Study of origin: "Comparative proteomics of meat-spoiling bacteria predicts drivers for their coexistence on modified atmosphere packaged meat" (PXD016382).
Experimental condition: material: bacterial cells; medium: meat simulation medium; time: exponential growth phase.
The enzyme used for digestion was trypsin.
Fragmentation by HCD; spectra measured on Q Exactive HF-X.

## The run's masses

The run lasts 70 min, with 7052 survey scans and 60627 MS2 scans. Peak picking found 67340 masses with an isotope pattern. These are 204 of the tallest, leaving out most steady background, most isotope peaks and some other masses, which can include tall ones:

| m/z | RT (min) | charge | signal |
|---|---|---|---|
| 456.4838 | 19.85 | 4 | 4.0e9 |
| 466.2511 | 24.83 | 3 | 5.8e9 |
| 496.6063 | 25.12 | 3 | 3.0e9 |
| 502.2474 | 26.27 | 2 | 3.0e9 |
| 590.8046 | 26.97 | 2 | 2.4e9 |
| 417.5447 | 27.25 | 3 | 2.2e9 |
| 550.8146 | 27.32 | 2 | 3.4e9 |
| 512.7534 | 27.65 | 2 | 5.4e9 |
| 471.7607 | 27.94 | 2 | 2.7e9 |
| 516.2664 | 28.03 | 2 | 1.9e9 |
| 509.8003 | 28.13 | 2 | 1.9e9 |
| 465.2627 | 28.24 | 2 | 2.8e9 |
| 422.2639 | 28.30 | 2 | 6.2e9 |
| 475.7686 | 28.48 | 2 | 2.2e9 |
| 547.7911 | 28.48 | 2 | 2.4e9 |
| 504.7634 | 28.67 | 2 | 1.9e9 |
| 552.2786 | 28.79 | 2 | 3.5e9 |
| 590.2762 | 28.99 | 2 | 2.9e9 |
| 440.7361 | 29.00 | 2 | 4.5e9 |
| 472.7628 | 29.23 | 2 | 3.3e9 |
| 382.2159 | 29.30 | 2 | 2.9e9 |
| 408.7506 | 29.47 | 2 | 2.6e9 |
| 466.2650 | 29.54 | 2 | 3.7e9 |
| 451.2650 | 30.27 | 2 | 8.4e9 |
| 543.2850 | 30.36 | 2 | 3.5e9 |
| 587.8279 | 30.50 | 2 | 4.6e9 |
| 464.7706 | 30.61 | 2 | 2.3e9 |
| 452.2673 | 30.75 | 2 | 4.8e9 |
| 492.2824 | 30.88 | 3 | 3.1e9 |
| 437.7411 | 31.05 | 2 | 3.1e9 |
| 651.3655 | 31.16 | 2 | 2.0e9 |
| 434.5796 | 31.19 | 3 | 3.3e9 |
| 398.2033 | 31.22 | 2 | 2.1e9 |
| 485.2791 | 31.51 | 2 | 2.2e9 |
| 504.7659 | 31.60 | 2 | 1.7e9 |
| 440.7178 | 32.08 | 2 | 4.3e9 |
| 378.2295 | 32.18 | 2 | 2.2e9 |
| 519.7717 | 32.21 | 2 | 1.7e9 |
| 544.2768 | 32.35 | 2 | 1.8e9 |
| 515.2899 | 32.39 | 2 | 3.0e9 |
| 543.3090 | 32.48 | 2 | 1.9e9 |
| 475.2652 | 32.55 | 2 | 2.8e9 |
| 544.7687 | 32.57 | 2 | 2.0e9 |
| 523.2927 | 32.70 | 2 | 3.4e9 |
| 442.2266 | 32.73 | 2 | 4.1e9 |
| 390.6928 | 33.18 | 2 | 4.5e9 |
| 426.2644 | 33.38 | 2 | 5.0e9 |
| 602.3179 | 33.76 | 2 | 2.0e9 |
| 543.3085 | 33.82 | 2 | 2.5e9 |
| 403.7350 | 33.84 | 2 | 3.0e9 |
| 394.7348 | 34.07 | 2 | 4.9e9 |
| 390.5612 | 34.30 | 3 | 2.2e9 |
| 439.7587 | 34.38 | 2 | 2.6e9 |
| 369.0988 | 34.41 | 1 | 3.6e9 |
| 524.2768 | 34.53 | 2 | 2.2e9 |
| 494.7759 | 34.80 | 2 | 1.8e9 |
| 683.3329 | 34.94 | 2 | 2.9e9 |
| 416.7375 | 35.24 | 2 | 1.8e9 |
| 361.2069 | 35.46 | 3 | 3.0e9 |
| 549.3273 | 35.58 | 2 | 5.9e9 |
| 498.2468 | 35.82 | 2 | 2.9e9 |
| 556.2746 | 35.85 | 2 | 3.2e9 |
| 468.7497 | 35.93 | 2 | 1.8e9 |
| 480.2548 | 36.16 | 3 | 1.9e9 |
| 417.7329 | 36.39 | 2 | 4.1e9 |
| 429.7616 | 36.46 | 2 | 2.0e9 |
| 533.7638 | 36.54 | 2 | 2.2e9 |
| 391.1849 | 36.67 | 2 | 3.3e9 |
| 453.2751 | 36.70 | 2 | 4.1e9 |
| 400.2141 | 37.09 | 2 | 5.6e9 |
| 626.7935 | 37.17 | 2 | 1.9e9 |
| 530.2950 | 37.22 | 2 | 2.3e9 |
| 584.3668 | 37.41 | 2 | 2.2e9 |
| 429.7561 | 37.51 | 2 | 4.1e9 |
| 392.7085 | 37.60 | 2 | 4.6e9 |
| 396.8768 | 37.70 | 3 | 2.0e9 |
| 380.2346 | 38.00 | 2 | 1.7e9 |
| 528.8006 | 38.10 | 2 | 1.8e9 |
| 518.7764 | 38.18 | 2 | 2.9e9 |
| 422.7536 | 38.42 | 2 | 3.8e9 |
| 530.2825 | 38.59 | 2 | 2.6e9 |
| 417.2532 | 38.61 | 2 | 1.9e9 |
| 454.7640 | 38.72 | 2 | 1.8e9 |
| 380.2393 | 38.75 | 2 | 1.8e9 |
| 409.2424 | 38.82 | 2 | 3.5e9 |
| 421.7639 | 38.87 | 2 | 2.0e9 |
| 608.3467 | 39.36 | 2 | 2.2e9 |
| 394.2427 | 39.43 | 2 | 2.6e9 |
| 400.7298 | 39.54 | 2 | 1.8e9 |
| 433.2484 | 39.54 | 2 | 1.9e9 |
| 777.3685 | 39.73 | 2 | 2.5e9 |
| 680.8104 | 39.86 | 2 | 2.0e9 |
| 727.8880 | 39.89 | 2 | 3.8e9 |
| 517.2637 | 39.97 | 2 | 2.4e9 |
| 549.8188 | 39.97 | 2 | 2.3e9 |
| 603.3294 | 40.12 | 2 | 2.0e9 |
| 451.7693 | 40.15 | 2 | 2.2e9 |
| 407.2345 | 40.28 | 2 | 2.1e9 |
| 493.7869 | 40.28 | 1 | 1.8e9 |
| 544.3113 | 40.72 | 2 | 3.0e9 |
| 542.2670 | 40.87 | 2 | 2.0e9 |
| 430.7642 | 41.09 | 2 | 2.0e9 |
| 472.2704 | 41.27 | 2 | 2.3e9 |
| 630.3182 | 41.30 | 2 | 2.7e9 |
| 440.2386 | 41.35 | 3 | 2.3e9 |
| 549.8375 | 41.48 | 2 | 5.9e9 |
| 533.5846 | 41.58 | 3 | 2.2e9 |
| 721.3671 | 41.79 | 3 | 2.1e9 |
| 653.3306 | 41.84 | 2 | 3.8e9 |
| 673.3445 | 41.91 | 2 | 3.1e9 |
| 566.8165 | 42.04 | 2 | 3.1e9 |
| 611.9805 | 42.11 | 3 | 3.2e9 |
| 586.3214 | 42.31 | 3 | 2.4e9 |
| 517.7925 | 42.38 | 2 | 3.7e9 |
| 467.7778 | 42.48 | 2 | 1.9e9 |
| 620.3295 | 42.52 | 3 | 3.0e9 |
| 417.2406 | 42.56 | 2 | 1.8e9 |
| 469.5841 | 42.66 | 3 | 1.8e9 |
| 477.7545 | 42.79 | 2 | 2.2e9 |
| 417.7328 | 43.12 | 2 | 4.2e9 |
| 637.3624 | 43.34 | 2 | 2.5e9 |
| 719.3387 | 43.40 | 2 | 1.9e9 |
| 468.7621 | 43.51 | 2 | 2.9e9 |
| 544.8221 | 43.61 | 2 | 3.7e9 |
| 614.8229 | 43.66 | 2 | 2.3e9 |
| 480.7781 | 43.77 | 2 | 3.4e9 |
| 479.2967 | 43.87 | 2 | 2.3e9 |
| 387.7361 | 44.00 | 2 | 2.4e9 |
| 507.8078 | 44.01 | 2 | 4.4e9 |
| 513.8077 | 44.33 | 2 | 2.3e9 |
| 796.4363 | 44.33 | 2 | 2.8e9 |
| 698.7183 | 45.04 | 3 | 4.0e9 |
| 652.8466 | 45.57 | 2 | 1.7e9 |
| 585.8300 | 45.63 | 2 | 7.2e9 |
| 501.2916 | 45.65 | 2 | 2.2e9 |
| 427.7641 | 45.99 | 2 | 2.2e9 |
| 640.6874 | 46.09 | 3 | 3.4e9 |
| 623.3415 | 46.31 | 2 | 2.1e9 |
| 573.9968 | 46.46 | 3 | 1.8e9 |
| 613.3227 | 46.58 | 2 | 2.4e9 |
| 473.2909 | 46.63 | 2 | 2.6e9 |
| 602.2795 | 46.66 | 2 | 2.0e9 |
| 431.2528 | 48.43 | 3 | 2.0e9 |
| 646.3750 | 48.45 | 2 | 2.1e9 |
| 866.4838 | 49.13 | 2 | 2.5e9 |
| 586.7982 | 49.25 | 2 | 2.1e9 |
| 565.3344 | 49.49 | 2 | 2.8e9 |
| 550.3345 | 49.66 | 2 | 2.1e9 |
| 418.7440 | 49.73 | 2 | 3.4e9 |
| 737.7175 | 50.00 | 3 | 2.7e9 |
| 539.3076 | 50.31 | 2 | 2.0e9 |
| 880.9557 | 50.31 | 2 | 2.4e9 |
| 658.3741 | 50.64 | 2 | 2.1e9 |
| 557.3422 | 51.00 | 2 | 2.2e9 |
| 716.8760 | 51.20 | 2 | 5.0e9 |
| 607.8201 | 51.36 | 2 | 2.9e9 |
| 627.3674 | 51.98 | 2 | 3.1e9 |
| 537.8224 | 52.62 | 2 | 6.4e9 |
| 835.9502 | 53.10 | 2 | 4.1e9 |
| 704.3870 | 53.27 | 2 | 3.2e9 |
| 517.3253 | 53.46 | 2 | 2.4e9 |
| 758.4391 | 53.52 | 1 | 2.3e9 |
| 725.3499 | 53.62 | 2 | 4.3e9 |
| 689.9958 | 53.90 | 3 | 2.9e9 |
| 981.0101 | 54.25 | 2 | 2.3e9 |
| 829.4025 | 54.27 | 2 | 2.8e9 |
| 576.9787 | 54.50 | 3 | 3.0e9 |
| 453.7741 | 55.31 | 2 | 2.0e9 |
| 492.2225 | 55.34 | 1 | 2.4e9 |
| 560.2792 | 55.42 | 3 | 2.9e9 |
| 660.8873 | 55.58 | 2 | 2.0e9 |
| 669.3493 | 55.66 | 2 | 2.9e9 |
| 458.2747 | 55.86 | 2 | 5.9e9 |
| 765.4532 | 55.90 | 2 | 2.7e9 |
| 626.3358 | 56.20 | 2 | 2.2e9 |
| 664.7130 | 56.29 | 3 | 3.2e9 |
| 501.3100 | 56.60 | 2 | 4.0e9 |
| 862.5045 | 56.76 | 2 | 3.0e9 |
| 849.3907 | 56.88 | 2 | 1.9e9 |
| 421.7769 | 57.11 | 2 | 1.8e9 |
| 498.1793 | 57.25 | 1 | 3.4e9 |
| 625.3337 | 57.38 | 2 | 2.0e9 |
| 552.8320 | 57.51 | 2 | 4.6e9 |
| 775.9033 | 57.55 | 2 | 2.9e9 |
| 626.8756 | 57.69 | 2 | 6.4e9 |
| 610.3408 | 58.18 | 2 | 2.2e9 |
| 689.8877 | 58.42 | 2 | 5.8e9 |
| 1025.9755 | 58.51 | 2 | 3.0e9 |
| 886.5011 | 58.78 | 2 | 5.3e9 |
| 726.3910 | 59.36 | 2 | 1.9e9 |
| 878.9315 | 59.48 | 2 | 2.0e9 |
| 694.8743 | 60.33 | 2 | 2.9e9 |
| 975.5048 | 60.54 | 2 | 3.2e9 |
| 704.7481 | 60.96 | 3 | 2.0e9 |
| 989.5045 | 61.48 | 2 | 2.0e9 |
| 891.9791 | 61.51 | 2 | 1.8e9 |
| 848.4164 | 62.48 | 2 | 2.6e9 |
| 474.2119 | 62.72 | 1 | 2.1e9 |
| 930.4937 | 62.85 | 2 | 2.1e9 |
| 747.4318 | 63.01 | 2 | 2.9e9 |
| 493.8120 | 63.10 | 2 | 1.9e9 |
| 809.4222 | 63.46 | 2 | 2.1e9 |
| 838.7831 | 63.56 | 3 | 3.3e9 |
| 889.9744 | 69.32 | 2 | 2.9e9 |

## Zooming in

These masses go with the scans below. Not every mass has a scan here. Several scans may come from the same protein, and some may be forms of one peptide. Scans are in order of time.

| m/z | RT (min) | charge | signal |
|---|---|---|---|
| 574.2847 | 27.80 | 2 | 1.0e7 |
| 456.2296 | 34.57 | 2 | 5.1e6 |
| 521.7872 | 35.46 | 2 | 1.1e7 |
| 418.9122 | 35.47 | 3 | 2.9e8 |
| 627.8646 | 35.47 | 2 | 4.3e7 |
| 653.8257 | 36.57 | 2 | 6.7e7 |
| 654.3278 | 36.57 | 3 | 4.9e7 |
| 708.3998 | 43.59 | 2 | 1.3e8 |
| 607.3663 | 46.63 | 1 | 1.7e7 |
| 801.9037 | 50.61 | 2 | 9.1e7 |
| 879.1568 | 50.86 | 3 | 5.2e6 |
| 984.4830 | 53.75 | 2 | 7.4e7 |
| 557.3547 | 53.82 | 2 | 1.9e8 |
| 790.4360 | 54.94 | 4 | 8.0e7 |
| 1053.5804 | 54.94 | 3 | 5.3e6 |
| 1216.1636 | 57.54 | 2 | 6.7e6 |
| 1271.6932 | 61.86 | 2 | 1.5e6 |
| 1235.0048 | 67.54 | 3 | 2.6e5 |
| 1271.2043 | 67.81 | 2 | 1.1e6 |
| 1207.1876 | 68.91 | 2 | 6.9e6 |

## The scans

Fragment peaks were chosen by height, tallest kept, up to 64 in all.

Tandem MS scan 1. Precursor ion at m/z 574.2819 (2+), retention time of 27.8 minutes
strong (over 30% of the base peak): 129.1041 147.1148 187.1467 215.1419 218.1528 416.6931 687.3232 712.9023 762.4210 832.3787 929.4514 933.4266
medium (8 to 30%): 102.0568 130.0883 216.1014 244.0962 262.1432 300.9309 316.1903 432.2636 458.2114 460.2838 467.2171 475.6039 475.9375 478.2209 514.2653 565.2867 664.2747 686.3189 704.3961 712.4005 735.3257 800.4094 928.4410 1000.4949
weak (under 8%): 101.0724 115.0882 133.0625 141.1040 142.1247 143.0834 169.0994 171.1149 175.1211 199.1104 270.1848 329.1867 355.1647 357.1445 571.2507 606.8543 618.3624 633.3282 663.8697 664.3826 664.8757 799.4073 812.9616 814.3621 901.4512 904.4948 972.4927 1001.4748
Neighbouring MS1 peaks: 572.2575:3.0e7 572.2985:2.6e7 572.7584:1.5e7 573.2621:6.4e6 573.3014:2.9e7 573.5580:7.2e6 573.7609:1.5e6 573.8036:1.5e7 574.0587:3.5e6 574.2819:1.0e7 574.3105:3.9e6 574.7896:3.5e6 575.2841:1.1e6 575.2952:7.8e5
Interpreted peaks:
147.1148: y1
262.1432: y2
478.2209: y4
735.3257: y7
832.3787: y8
416.6931: y8²⁺
933.4266: y9
467.2171: y9²⁺
215.1419: b2
316.1903: b3
129.1041: y1-H2O
130.0883: y1-NH3
814.3621: y8-H2O
458.2114: y9-H2O²⁺
187.1467: a2
141.1040: PA-CO internal
169.0994: PA internal
171.1149: TP-CO internal
199.1104: TP internal
355.1647: PAGE internal
102.0568: imm E
Best candidate: TLTPAGETDDK
Estimated probability: 99%
Also possible: nothing close

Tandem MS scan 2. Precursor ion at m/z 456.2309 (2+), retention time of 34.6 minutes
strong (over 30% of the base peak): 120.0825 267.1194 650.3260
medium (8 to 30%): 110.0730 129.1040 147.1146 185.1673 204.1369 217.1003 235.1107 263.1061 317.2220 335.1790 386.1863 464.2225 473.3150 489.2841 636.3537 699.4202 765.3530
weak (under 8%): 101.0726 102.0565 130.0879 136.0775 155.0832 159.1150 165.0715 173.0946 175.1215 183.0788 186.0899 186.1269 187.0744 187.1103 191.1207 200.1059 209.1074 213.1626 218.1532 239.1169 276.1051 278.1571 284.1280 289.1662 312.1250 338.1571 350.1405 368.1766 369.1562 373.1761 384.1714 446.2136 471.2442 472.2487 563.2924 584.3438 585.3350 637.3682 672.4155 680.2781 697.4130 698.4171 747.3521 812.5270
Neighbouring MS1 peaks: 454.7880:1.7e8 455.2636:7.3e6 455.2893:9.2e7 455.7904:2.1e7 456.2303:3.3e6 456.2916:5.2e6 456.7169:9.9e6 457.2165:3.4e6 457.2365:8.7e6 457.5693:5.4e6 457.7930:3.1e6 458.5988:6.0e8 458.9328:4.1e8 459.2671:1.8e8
Interpreted peaks:
175.1215: y1
289.1662: y2
489.2841: y4
636.3537: y5
276.1051: b2
101.0726: imm Q
120.0825: imm F
Best candidate: M(+15.99)QFSINR
Estimated probability: 95%
Also possible: nothing close

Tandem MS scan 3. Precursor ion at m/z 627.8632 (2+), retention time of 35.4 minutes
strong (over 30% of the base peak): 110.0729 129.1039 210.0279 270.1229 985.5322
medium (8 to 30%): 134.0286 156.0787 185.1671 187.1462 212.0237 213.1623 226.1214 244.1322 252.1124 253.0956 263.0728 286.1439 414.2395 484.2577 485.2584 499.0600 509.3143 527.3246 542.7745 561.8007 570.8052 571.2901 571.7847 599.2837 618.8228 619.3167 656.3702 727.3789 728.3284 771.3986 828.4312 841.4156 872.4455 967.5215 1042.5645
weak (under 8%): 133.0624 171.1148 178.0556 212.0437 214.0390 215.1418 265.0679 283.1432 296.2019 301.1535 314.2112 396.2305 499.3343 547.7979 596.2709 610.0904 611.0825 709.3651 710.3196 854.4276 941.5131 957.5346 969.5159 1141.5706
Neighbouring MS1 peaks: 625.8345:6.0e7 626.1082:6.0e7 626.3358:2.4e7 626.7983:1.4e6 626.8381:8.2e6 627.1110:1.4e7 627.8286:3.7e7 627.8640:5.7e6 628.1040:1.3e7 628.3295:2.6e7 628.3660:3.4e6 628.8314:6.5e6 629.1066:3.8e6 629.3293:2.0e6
Interpreted peaks:
727.3789: y7
828.4312: y8
941.5131: y9
1042.5645: y10
213.1623: b2
314.2112: b3
129.1039: y1-H2O
709.3651: y7-H2O
296.2019: b3-H2O
185.1671: a2
110.0729: imm H
Best candidate: IVTLTGTDAHVK
Estimated probability: 90%
Also possible: nothing close
Probably mixed in: LGDKLEDTIHN/2 at m/z 627.83, with y1 133.0624, b2 171.1148, y2 270.1229, b3 286.1439, b4 414.2395, y4 484.2577, b5 527.3246, y5 599.2837, b6 656.3702, y6 728.3284, b7 771.3986, y7 841.4156, b8 872.4455, y8 969.5159, b9 985.5322

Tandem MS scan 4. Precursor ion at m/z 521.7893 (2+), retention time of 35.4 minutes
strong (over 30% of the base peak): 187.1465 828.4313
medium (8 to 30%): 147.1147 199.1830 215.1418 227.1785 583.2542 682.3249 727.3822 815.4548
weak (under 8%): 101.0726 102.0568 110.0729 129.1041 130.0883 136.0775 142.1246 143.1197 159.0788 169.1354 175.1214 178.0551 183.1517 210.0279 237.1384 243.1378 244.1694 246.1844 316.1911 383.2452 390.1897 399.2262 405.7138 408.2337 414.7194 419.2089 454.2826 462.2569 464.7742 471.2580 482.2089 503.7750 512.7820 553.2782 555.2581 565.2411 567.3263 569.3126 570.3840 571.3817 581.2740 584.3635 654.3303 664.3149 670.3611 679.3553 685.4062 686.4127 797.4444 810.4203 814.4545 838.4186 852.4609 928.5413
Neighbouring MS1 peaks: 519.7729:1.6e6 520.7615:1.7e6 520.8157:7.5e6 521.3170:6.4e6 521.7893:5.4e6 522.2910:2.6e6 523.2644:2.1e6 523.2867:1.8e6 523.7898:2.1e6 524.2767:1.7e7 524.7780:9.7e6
Interpreted peaks:
147.1147: y1
246.1844: y2
383.2452: y3
454.2826: y4
569.3126: y5
670.3611: y6
727.3822: y7
828.4313: y8
414.7194: y8²⁺
471.2580: y9²⁺
215.1418: b2
316.1911: b3
129.1041: y1-H2O
130.0883: y1-NH3
810.4203: y8-H2O
405.7138: y8-H2O²⁺
462.2569: y9-H2O²⁺
390.1897: b8-H2O²⁺
187.1465: a2
512.7820: precursor-H2O²⁺
159.0788: TG internal
237.1384: HV internal
110.0729: imm H
Best candidate: TLTGTDAHVK
Estimated probability: 99%
Also possible: nothing close

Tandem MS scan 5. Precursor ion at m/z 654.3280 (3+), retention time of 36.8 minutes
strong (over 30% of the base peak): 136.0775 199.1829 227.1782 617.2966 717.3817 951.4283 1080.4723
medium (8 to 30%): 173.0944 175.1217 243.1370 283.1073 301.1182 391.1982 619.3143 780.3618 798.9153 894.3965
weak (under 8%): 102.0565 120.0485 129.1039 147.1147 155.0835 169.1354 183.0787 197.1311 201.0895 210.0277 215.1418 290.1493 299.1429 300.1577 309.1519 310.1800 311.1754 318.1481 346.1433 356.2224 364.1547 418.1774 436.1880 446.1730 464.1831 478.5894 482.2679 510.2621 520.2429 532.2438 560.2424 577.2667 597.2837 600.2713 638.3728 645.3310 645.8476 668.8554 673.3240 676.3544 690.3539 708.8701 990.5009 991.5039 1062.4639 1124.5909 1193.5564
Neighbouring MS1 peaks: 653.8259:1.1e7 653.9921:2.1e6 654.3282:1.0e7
Interpreted peaks:
175.1217: y1
290.1493: y2
391.1982: y3
520.2429: y4
617.2966: y5
309.1519: y5²⁺
780.3618: y6
951.4283: y8
1080.4723: y9
1193.5564: y10
597.2837: y10²⁺
600.2713: y5-NH3
1062.4639: y9-H2O
199.1829: LL-CO internal
215.1418: LE-CO internal
227.1782: LL internal
243.1370: LE internal
283.1073: EGN-H2O internal
300.1577: LEG internal
301.1182: EGN internal
356.2224: LLE internal
464.1831: EGNY internal
102.0565: imm E
136.0775: imm Y
Best candidate: TFYSRLLEGNYPETDR
Estimated probability: 99%
Also possible: nothing close

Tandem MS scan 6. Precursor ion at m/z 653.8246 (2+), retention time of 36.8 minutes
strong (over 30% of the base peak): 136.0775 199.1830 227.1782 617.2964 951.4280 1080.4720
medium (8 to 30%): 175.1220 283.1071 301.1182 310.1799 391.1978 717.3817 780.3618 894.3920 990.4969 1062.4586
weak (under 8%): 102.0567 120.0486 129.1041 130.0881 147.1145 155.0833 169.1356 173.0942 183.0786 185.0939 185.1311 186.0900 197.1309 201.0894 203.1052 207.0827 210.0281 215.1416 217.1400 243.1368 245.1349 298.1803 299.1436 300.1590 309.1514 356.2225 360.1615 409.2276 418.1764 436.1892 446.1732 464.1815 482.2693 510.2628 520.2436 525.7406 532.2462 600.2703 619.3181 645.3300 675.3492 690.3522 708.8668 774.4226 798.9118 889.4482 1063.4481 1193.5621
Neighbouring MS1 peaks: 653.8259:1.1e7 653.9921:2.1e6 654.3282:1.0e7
Relative to scan 5, the neutral mass is about 654.33 Da lighter. Recurring here: that scan's y3, y4, y5, y5²⁺, y6, y8, y9 and y10.
Interpreted peaks:
175.1220: y1
391.1978: y3
520.2436: y4
617.2964: y5
309.1514: y5²⁺
780.3618: y6
951.4280: y8
1080.4720: y9
1193.5621: y10
227.1782: b2
356.2225: b3
690.3522: b6
600.2703: y5-NH3
1062.4586: y9-H2O
1063.4481: y9-NH3
510.2628: b5-NH3
199.1830: a2
215.1416: LE-CO internal
243.1368: LE internal
283.1071: EGN-H2O internal
300.1590: LEG internal
301.1182: EGN internal
464.1815: EGNY internal
102.0567: imm E
136.0775: imm Y
Best candidate: LLEGNYPETDR
Estimated probability: 99%
Also possible: nothing close
Probably mixed in: TTITDVTAEQAR/2 at m/z 653.34, with b2 203.1052, y6 675.3492, y7 774.4226, y8 889.4482, y9 990.4969

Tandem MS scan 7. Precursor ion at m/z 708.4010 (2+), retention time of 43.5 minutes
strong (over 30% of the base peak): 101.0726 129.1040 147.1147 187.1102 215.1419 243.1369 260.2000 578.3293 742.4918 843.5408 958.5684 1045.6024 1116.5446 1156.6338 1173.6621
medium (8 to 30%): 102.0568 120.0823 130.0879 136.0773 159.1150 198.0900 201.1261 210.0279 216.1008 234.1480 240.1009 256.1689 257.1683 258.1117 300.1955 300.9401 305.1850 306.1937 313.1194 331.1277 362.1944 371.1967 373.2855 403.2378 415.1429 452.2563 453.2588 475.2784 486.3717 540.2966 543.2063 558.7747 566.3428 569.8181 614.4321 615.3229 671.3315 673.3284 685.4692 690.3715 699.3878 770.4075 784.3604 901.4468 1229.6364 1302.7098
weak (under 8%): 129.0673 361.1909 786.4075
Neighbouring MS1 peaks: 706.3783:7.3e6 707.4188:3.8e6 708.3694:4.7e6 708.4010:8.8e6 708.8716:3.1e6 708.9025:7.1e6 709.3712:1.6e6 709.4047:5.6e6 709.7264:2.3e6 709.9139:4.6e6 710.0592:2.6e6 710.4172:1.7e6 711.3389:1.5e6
Interpreted peaks:
147.1147: y1
260.2000: y2
373.2855: y3
486.3717: y4
614.4321: y5
685.4692: y6
742.4918: y7
843.5408: y8
958.5684: y9
1045.6024: y10
1173.6621: y11
1302.7098: y12
243.1369: b2
371.1967: b3
129.1040: y1-H2O
130.0879: y1-NH3
1156.6338: y11-NH3
578.3293: y11-H2O²⁺
784.3604: b8-H2O
215.1419: a2
699.3878: precursor-H2O²⁺
129.0673: GA internal
198.0900: QS-H2O internal
216.1008: QS internal
240.1009: EQ-H2O internal
258.1117: EQ internal
313.1194: QSD-H2O internal
331.1277: QSD internal
101.0726: imm Q
102.0568: imm E
Best candidate: IEQSDTGAQLIIK
Estimated probability: 99%
Also possible: nothing close

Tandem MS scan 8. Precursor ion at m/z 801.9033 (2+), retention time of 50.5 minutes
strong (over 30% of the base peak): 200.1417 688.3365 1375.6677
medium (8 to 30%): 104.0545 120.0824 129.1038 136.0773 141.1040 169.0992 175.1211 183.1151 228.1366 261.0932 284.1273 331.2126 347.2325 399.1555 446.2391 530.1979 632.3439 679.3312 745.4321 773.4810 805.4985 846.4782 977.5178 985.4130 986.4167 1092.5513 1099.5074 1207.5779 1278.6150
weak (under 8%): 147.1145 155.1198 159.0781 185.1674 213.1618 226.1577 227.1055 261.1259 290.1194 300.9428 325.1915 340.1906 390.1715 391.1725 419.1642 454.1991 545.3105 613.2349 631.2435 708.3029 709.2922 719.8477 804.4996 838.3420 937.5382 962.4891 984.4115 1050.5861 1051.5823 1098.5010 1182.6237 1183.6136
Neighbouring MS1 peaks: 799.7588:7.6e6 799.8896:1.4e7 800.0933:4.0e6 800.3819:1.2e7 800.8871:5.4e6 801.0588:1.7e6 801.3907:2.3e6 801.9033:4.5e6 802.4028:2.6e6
Interpreted peaks:
175.1211: y1
331.2126: y3
446.2391: y4
545.3105: y5
632.3439: y6
745.4321: y7
846.4782: y8
977.5178: y9
1092.5513: y10
1207.5779: y11
1278.6150: y12
1375.6677: y13
688.3365: y13²⁺
228.1366: b2
325.1915: b3
679.3312: y13-H2O²⁺
200.1417: a2
141.1040: PA-CO internal
169.0992: PA internal
284.1273: PAD internal
399.1555: PADD internal
530.1979: PADDM internal
631.2435: PADDMT internal
104.0545: imm M
Best candidate: NLPADDMTLSVDGVR
Estimated probability: 99%
Also possible: nothing close

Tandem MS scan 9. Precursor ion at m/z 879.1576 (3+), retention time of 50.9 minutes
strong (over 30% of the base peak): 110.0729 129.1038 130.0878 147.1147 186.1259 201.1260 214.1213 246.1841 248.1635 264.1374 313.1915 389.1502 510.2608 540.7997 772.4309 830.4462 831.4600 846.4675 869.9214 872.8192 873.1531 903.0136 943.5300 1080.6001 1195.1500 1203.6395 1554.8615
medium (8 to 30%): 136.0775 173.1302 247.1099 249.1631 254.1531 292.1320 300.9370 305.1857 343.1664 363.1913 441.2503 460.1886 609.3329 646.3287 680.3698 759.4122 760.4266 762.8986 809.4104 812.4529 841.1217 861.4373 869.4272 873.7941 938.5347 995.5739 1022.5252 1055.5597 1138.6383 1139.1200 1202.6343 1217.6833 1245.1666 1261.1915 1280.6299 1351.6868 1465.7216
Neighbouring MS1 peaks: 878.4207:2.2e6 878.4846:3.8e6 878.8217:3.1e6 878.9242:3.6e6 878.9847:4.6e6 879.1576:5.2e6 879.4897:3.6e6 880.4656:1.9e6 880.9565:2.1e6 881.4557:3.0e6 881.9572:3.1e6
Interpreted peaks:
147.1147: y1
246.1841: y2
646.3287: y6
759.4122: y7
830.4462: y8
943.5300: y9
1080.6001: y10
540.7997: y10²⁺
1138.6383: y21²⁺
1217.6833: y23²⁺
1261.1915: y24²⁺
201.1260: b2
1554.8615: b15
846.4675: b16²⁺
903.0136: b17²⁺
938.5347: b18²⁺
1195.1500: b23²⁺
129.1038: y1-H2O
130.0878: y1-NH3
254.1531: b3-H2O
173.1302: a2
872.8192: precursor-H2O³⁺
873.1531: precursor-NH3³⁺
110.0729: imm H
Best candidate: ISASTQESRPILTGIHLALNGNDVK isolated at M+1
Estimated probability: 90%
Also possible: nothing close

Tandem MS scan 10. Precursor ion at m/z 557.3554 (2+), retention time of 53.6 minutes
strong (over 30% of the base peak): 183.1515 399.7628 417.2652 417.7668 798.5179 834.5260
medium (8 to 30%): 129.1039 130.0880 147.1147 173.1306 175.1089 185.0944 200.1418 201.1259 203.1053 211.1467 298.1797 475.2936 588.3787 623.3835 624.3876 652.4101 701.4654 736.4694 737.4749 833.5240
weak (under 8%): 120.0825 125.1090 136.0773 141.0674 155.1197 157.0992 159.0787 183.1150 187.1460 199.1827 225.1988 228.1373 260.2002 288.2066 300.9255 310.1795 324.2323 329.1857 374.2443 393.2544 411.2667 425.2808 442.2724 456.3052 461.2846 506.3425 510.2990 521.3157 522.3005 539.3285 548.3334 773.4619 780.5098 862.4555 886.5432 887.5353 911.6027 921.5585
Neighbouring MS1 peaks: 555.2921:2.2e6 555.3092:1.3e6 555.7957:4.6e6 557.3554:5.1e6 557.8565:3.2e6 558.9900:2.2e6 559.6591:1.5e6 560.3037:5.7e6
Interpreted peaks:
147.1147: y1
260.2002: y2
374.2443: y3
475.2936: y4
588.3787: y5
701.4654: y6
798.5179: y7
399.7628: y7²⁺
911.6027: y8
456.3052: y8²⁺
203.1053: b2
129.1039: y1-H2O
130.0880: y1-NH3
780.5098: y7-H2O
185.0944: b2-H2O
298.1797: b3-H2O
175.1089: a2
324.2323: IPI internal
329.1857: LTN internal
425.2808: TIPI internal
442.2724: ILTN internal
539.3285: PILTN internal
652.4101: PILTNI internal
Best candidate: TTIPILTNIK
Estimated probability: 99%
Also possible: nothing close

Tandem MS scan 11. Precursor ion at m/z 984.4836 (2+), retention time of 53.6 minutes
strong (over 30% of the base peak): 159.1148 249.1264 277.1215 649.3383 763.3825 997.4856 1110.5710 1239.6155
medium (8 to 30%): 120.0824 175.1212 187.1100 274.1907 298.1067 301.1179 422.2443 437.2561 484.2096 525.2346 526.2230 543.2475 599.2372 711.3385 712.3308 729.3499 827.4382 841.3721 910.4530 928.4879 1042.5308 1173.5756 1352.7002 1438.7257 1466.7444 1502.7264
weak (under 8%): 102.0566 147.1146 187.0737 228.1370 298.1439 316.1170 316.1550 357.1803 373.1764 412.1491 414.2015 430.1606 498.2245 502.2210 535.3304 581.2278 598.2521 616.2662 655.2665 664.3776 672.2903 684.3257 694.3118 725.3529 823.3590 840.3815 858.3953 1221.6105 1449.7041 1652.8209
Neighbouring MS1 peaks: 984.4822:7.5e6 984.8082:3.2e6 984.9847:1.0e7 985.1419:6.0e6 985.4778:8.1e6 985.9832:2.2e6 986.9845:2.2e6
Interpreted peaks:
175.1212: y1
274.1907: y2
437.2561: y3
649.3383: y5
763.3825: y6
910.4530: y7
997.4856: y8
1110.5710: y9
1239.6155: y10
1352.7002: y11
1466.7444: y12
1652.8209: y14
187.1100: b2
316.1550: b3
373.1764: b4
502.2210: b5
616.2662: b6
729.3499: b7
858.3953: b8
1221.6105: y10-H2O
298.1439: b3-H2O
484.2096: b5-H2O
598.2521: b6-H2O
599.2372: b6-NH3
711.3385: b7-H2O
840.3815: b8-H2O
841.3721: b8-NH3
159.1148: a2
187.0737: EG internal
228.1370: NL internal
298.1067: EGE-H2O internal
301.1179: GEN internal
316.1170: EGE internal
357.1803: ENL internal
414.2015: GENL internal
430.1606: EGEN internal
102.0566: imm E
120.0824: imm F
Best candidate: SVEGENLEISFNPDYVR
Estimated probability: 99%
Also possible: nothing close

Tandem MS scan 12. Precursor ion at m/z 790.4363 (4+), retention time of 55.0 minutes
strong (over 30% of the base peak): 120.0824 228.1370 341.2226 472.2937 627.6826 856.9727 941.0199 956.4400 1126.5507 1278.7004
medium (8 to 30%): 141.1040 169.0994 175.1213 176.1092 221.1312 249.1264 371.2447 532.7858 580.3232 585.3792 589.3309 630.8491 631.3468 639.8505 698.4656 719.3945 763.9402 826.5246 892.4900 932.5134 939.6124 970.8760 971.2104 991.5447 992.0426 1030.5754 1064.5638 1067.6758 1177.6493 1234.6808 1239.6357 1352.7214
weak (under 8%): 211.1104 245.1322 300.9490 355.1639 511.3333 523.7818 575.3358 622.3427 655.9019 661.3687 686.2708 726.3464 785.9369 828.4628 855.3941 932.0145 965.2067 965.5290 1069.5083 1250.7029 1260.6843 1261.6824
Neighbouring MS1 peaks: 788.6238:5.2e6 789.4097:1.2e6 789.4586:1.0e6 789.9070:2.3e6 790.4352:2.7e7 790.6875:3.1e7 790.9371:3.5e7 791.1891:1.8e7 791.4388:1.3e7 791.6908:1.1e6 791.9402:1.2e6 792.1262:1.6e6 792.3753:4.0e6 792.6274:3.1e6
Interpreted peaks:
175.1213: y1
371.2447: y3
472.2937: y4
585.3792: y5
698.4656: y6
826.5246: y7
939.6124: y8
1067.6758: y9
655.9019: y11²⁺
763.9402: y13²⁺
828.4628: y14²⁺
856.9727: y15²⁺
892.4900: y16²⁺
941.0199: y17²⁺
627.6826: y17³⁺
991.5447: y18²⁺
661.3687: y18³⁺
970.8760: y26³⁺
249.1264: b2
719.3945: b6
1064.5638: b9
532.7858: b9²⁺
1177.6493: b10
589.3309: b10²⁺
1278.7004: b11
639.8505: b11²⁺
228.1370: y4-NH3²⁺
341.2226: y6-NH3²⁺
932.0145: y17-H2O²⁺
932.5134: y17-NH3²⁺
523.7818: b9-H2O²⁺
580.3232: b10-H2O²⁺
1260.6843: b11-H2O
1261.6824: b11-NH3
630.8491: b11-H2O²⁺
631.3468: b11-NH3²⁺
221.1312: a2
1250.7029: a11
785.9369: precursor-H2O⁴⁺
141.1040: PA-CO internal
169.0994: PA internal
245.1322: PF internal
355.1639: PAGE internal
120.0824: imm F
971.2104: y26³⁺ M+1
992.0426: y18²⁺ M+1
Best candidate: FTSNLRPFTLTPAGETDDKQLQLITPVR
Estimated probability: 99%
Also possible: nothing close
Probably mixed in: VQLLGITETSFSER/2 at m/z 790.43, with b5 511.3333, y6 726.3464, y7 855.3941, y8 956.4400, y10 1126.5507, y11 1239.6357, y12 1352.7214

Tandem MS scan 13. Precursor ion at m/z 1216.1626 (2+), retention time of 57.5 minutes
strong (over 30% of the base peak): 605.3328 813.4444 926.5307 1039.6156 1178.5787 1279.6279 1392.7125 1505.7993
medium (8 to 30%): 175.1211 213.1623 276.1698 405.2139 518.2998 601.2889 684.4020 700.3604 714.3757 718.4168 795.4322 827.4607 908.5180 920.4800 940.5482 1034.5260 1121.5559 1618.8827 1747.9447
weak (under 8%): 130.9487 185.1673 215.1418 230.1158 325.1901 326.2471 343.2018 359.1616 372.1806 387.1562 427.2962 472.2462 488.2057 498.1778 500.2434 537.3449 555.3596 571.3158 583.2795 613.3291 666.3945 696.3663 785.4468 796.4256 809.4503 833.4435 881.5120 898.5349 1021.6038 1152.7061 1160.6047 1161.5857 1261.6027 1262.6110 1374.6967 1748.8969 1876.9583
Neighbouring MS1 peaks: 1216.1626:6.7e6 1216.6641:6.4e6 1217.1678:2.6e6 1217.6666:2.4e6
Interpreted peaks:
175.1211: y1
276.1698: y2
405.2139: y3
518.2998: y4
605.3328: y5
718.4168: y6
833.4435: y7
920.4800: y8
1034.5260: y9
1121.5559: y10
1178.5787: y11
1279.6279: y12
1392.7125: y13
1505.7993: y14
1618.8827: y15
1876.9583: y17
213.1623: b2
326.2471: b3
427.2962: b4
555.3596: b5
684.4020: b6
813.4444: b7
926.5307: b8
1039.6156: b9
1152.7061: b10
1262.6110: y12-NH3
1374.6967: y13-H2O
537.3449: b5-H2O
666.3945: b6-H2O
795.4322: b7-H2O
796.4256: b7-NH3
908.5180: b8-H2O
1021.6038: b9-H2O
185.1673: a2
785.4468: a7
898.5349: a8
215.1418: LT internal
230.1158: TQ internal
325.1901: LTQ-H2O internal
343.2018: LTQ internal
359.1616: TQE internal
372.1806: EEL internal
387.1562: QEE internal
472.2462: LTQE internal
488.2057: TQEE internal
500.2434: QEEL internal
Best candidate: IVLTQEELILTGSNSDISIETR
Estimated probability: 99%
Also possible: nothing close

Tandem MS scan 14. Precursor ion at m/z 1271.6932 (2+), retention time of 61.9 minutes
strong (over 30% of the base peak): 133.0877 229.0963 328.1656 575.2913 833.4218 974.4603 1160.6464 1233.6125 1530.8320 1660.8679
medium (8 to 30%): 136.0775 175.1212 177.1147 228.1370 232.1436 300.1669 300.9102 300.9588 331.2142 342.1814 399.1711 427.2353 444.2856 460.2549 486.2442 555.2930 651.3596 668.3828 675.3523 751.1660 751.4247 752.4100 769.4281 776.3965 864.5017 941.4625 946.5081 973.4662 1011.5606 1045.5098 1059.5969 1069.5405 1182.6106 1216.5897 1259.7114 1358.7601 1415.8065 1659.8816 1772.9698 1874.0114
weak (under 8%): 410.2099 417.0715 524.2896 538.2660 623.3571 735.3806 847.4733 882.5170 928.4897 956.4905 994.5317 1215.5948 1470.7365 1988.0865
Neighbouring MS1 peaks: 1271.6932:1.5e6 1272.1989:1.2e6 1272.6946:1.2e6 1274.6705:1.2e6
Interpreted peaks:
175.1212: y1
232.1436: y2
331.2142: y3
460.2549: y4
675.3523: y6
776.3965: y7
833.4218: y8
946.5081: y9
1059.5969: y10
1160.6464: y11
1259.7114: y12
1415.8065: y14
1530.8320: y15
1659.8816: y16
1772.9698: y17
1874.0114: y18
229.0963: b2
328.1656: b3
427.2353: b4
555.2930: b5
668.3828: b6
769.4281: b7
882.5170: b8
1011.5606: b9
928.4897: y9-H2O
410.2099: b4-NH3
538.2660: b5-NH3
651.3596: b6-NH3
751.4247: b7-H2O
752.4100: b7-NH3
864.5017: b8-H2O
994.5317: b9-NH3
300.1669: a3
228.1370: VQ internal
Best candidate: NNVVQLTLEN(+0.98)GVVTLIGTSQEVGR isolated at M+1
Estimated probability: 90%
Also possible: nothing close

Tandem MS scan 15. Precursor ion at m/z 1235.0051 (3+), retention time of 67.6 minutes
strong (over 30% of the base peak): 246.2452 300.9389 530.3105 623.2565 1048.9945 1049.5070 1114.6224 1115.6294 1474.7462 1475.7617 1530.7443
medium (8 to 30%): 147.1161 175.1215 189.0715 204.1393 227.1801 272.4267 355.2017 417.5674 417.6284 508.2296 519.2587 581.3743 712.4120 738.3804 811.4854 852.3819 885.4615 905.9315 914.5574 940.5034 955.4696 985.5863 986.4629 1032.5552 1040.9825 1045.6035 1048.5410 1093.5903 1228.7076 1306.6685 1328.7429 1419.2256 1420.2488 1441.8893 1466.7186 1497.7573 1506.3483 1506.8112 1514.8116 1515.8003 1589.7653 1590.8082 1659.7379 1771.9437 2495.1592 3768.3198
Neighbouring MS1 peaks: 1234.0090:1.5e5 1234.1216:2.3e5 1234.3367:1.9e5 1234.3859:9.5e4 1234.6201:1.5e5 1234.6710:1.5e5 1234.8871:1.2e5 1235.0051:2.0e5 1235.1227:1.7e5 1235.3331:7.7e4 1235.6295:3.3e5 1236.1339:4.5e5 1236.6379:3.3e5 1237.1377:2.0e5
Interpreted peaks:
175.1215: y1
530.3105: y5
914.5574: y9
985.5863: y10
1114.6224: y11
1328.7429: y13
1093.5903: y21²⁺
227.1801: b2
1514.8116: b13
712.4120: y14-H2O²⁺
1497.7573: b13-NH3
1115.6294: y11 M+1
Best candidate: LLEGNYPETDRLIPTESTTQLTIEASALLGAINR isolated at M+3
Estimated probability: 55%
Also possible: nothing close

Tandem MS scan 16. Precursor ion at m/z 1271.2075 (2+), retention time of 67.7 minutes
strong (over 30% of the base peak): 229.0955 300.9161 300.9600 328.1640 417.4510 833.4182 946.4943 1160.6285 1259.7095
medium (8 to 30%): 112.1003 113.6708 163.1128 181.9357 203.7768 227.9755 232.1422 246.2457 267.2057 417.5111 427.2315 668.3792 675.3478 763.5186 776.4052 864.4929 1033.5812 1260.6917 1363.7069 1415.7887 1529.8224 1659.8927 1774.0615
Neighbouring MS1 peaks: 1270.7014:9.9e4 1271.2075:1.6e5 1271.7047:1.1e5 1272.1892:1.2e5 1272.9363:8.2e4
Interpreted peaks:
232.1422: y2
675.3478: y6
776.4052: y7
833.4182: y8
946.4943: y9
1160.6285: y11
1259.7095: y12
1415.7887: y14
1529.8224: y15
229.0955: b2
328.1640: b3
427.2315: b4
668.3792: b6
864.4929: b8-H2O
1363.7069: b13-NH3
Best candidate: NNVVQLTLENGVVTLIGTSQEVGR isolated at M+1
Estimated probability: 95%
Also possible: nothing close

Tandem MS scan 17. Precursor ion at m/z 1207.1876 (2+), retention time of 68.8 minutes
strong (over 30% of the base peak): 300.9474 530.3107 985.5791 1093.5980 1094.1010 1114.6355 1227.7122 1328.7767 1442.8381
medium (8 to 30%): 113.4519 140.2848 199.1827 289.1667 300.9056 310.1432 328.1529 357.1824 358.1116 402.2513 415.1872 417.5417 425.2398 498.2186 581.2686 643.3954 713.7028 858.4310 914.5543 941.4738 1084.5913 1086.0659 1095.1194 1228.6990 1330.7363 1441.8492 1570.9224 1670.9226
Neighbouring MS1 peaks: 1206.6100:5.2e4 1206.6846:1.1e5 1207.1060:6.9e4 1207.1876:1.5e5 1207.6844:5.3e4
Interpreted peaks:
289.1667: y2
402.2513: y3
530.3107: y5
643.3954: y6
914.5543: y9
985.5791: y10
1114.6355: y11
1227.7122: y12
1328.7767: y13
1441.8492: y14
1093.5980: y21²⁺
1084.5913: b10
199.1827: a2
310.1432: PTE-H2O internal
328.1529: PTE internal
415.1872: PTES internal
1094.1010: y21²⁺ M+1
Best candidate: LIPTESTTQLTIEASALLGAINR isolated at M+1
Estimated probability: 99%
Also possible: nothing close

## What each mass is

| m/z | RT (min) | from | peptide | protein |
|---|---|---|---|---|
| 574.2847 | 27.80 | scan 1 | TLTPAGETDDK | dnaN |
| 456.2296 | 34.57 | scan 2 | M(+15.99)QFSINR | dnaN |
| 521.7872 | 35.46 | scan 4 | TLTGTDAHVK | dnaN |
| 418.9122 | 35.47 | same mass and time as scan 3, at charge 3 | IVTLTGTDAHVK | dnaN |
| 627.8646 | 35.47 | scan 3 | IVTLTGTDAHVK | dnaN |
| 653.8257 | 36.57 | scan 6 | LLEGNYPETDR | dnaN |
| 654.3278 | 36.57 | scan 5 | TFYSRLLEGNYPETDR | dnaN |
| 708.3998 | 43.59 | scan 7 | IEQSDTGAQLIIK | dnaN |
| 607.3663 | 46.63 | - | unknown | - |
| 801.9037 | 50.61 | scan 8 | NLPADDMTLSVDGVR | dnaN |
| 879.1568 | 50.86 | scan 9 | ISASTQESRPILTGIHLALNGNDVK isolated at M+1 | dnaN |
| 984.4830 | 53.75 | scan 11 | SVEGENLEISFNPDYVR | dnaN |
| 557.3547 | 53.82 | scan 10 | TTIPILTNIK | dnaN |
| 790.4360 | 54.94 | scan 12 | FTSNLRPFTLTPAGETDDKQLQLITPVR | dnaN |
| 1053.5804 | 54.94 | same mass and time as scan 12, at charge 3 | FTSNLRPFTLTPAGETDDKQLQLITPVR | dnaN |
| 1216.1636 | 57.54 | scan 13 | IVLTQEELILTGSNSDISIETR | dnaN |
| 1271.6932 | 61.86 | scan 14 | NNVVQLTLEN(+0.98)GVVTLIGTSQEVGR isolated at M+1 | dnaN |
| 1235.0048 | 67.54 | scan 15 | LLEGNYPETDRLIPTESTTQLTIEASALLGAINR isolated at M+3 (uncertain) | dnaN, if the peptide is right |
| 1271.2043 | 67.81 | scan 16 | NNVVQLTLENGVVTLIGTSQEVGR isolated at M+1 | dnaN |
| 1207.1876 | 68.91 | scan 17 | LIPTESTTQLTIEASALLGAINR isolated at M+1 | dnaN |

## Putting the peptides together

- Scans 1, 2, 3, 4, 5, 6, 7, 8, 9, 10, 11, 12, 13, 14, 16 and 17: 15 peptides of Beta sliding clamp (dnaN, A0AB35FYF8). These scans cover residues 1-7, 25-69, 87-101, 149-173, 186-197, 237-275, 285-308, 317-333 and 348-375 of its 377 residues. Scan 15 may belong here too.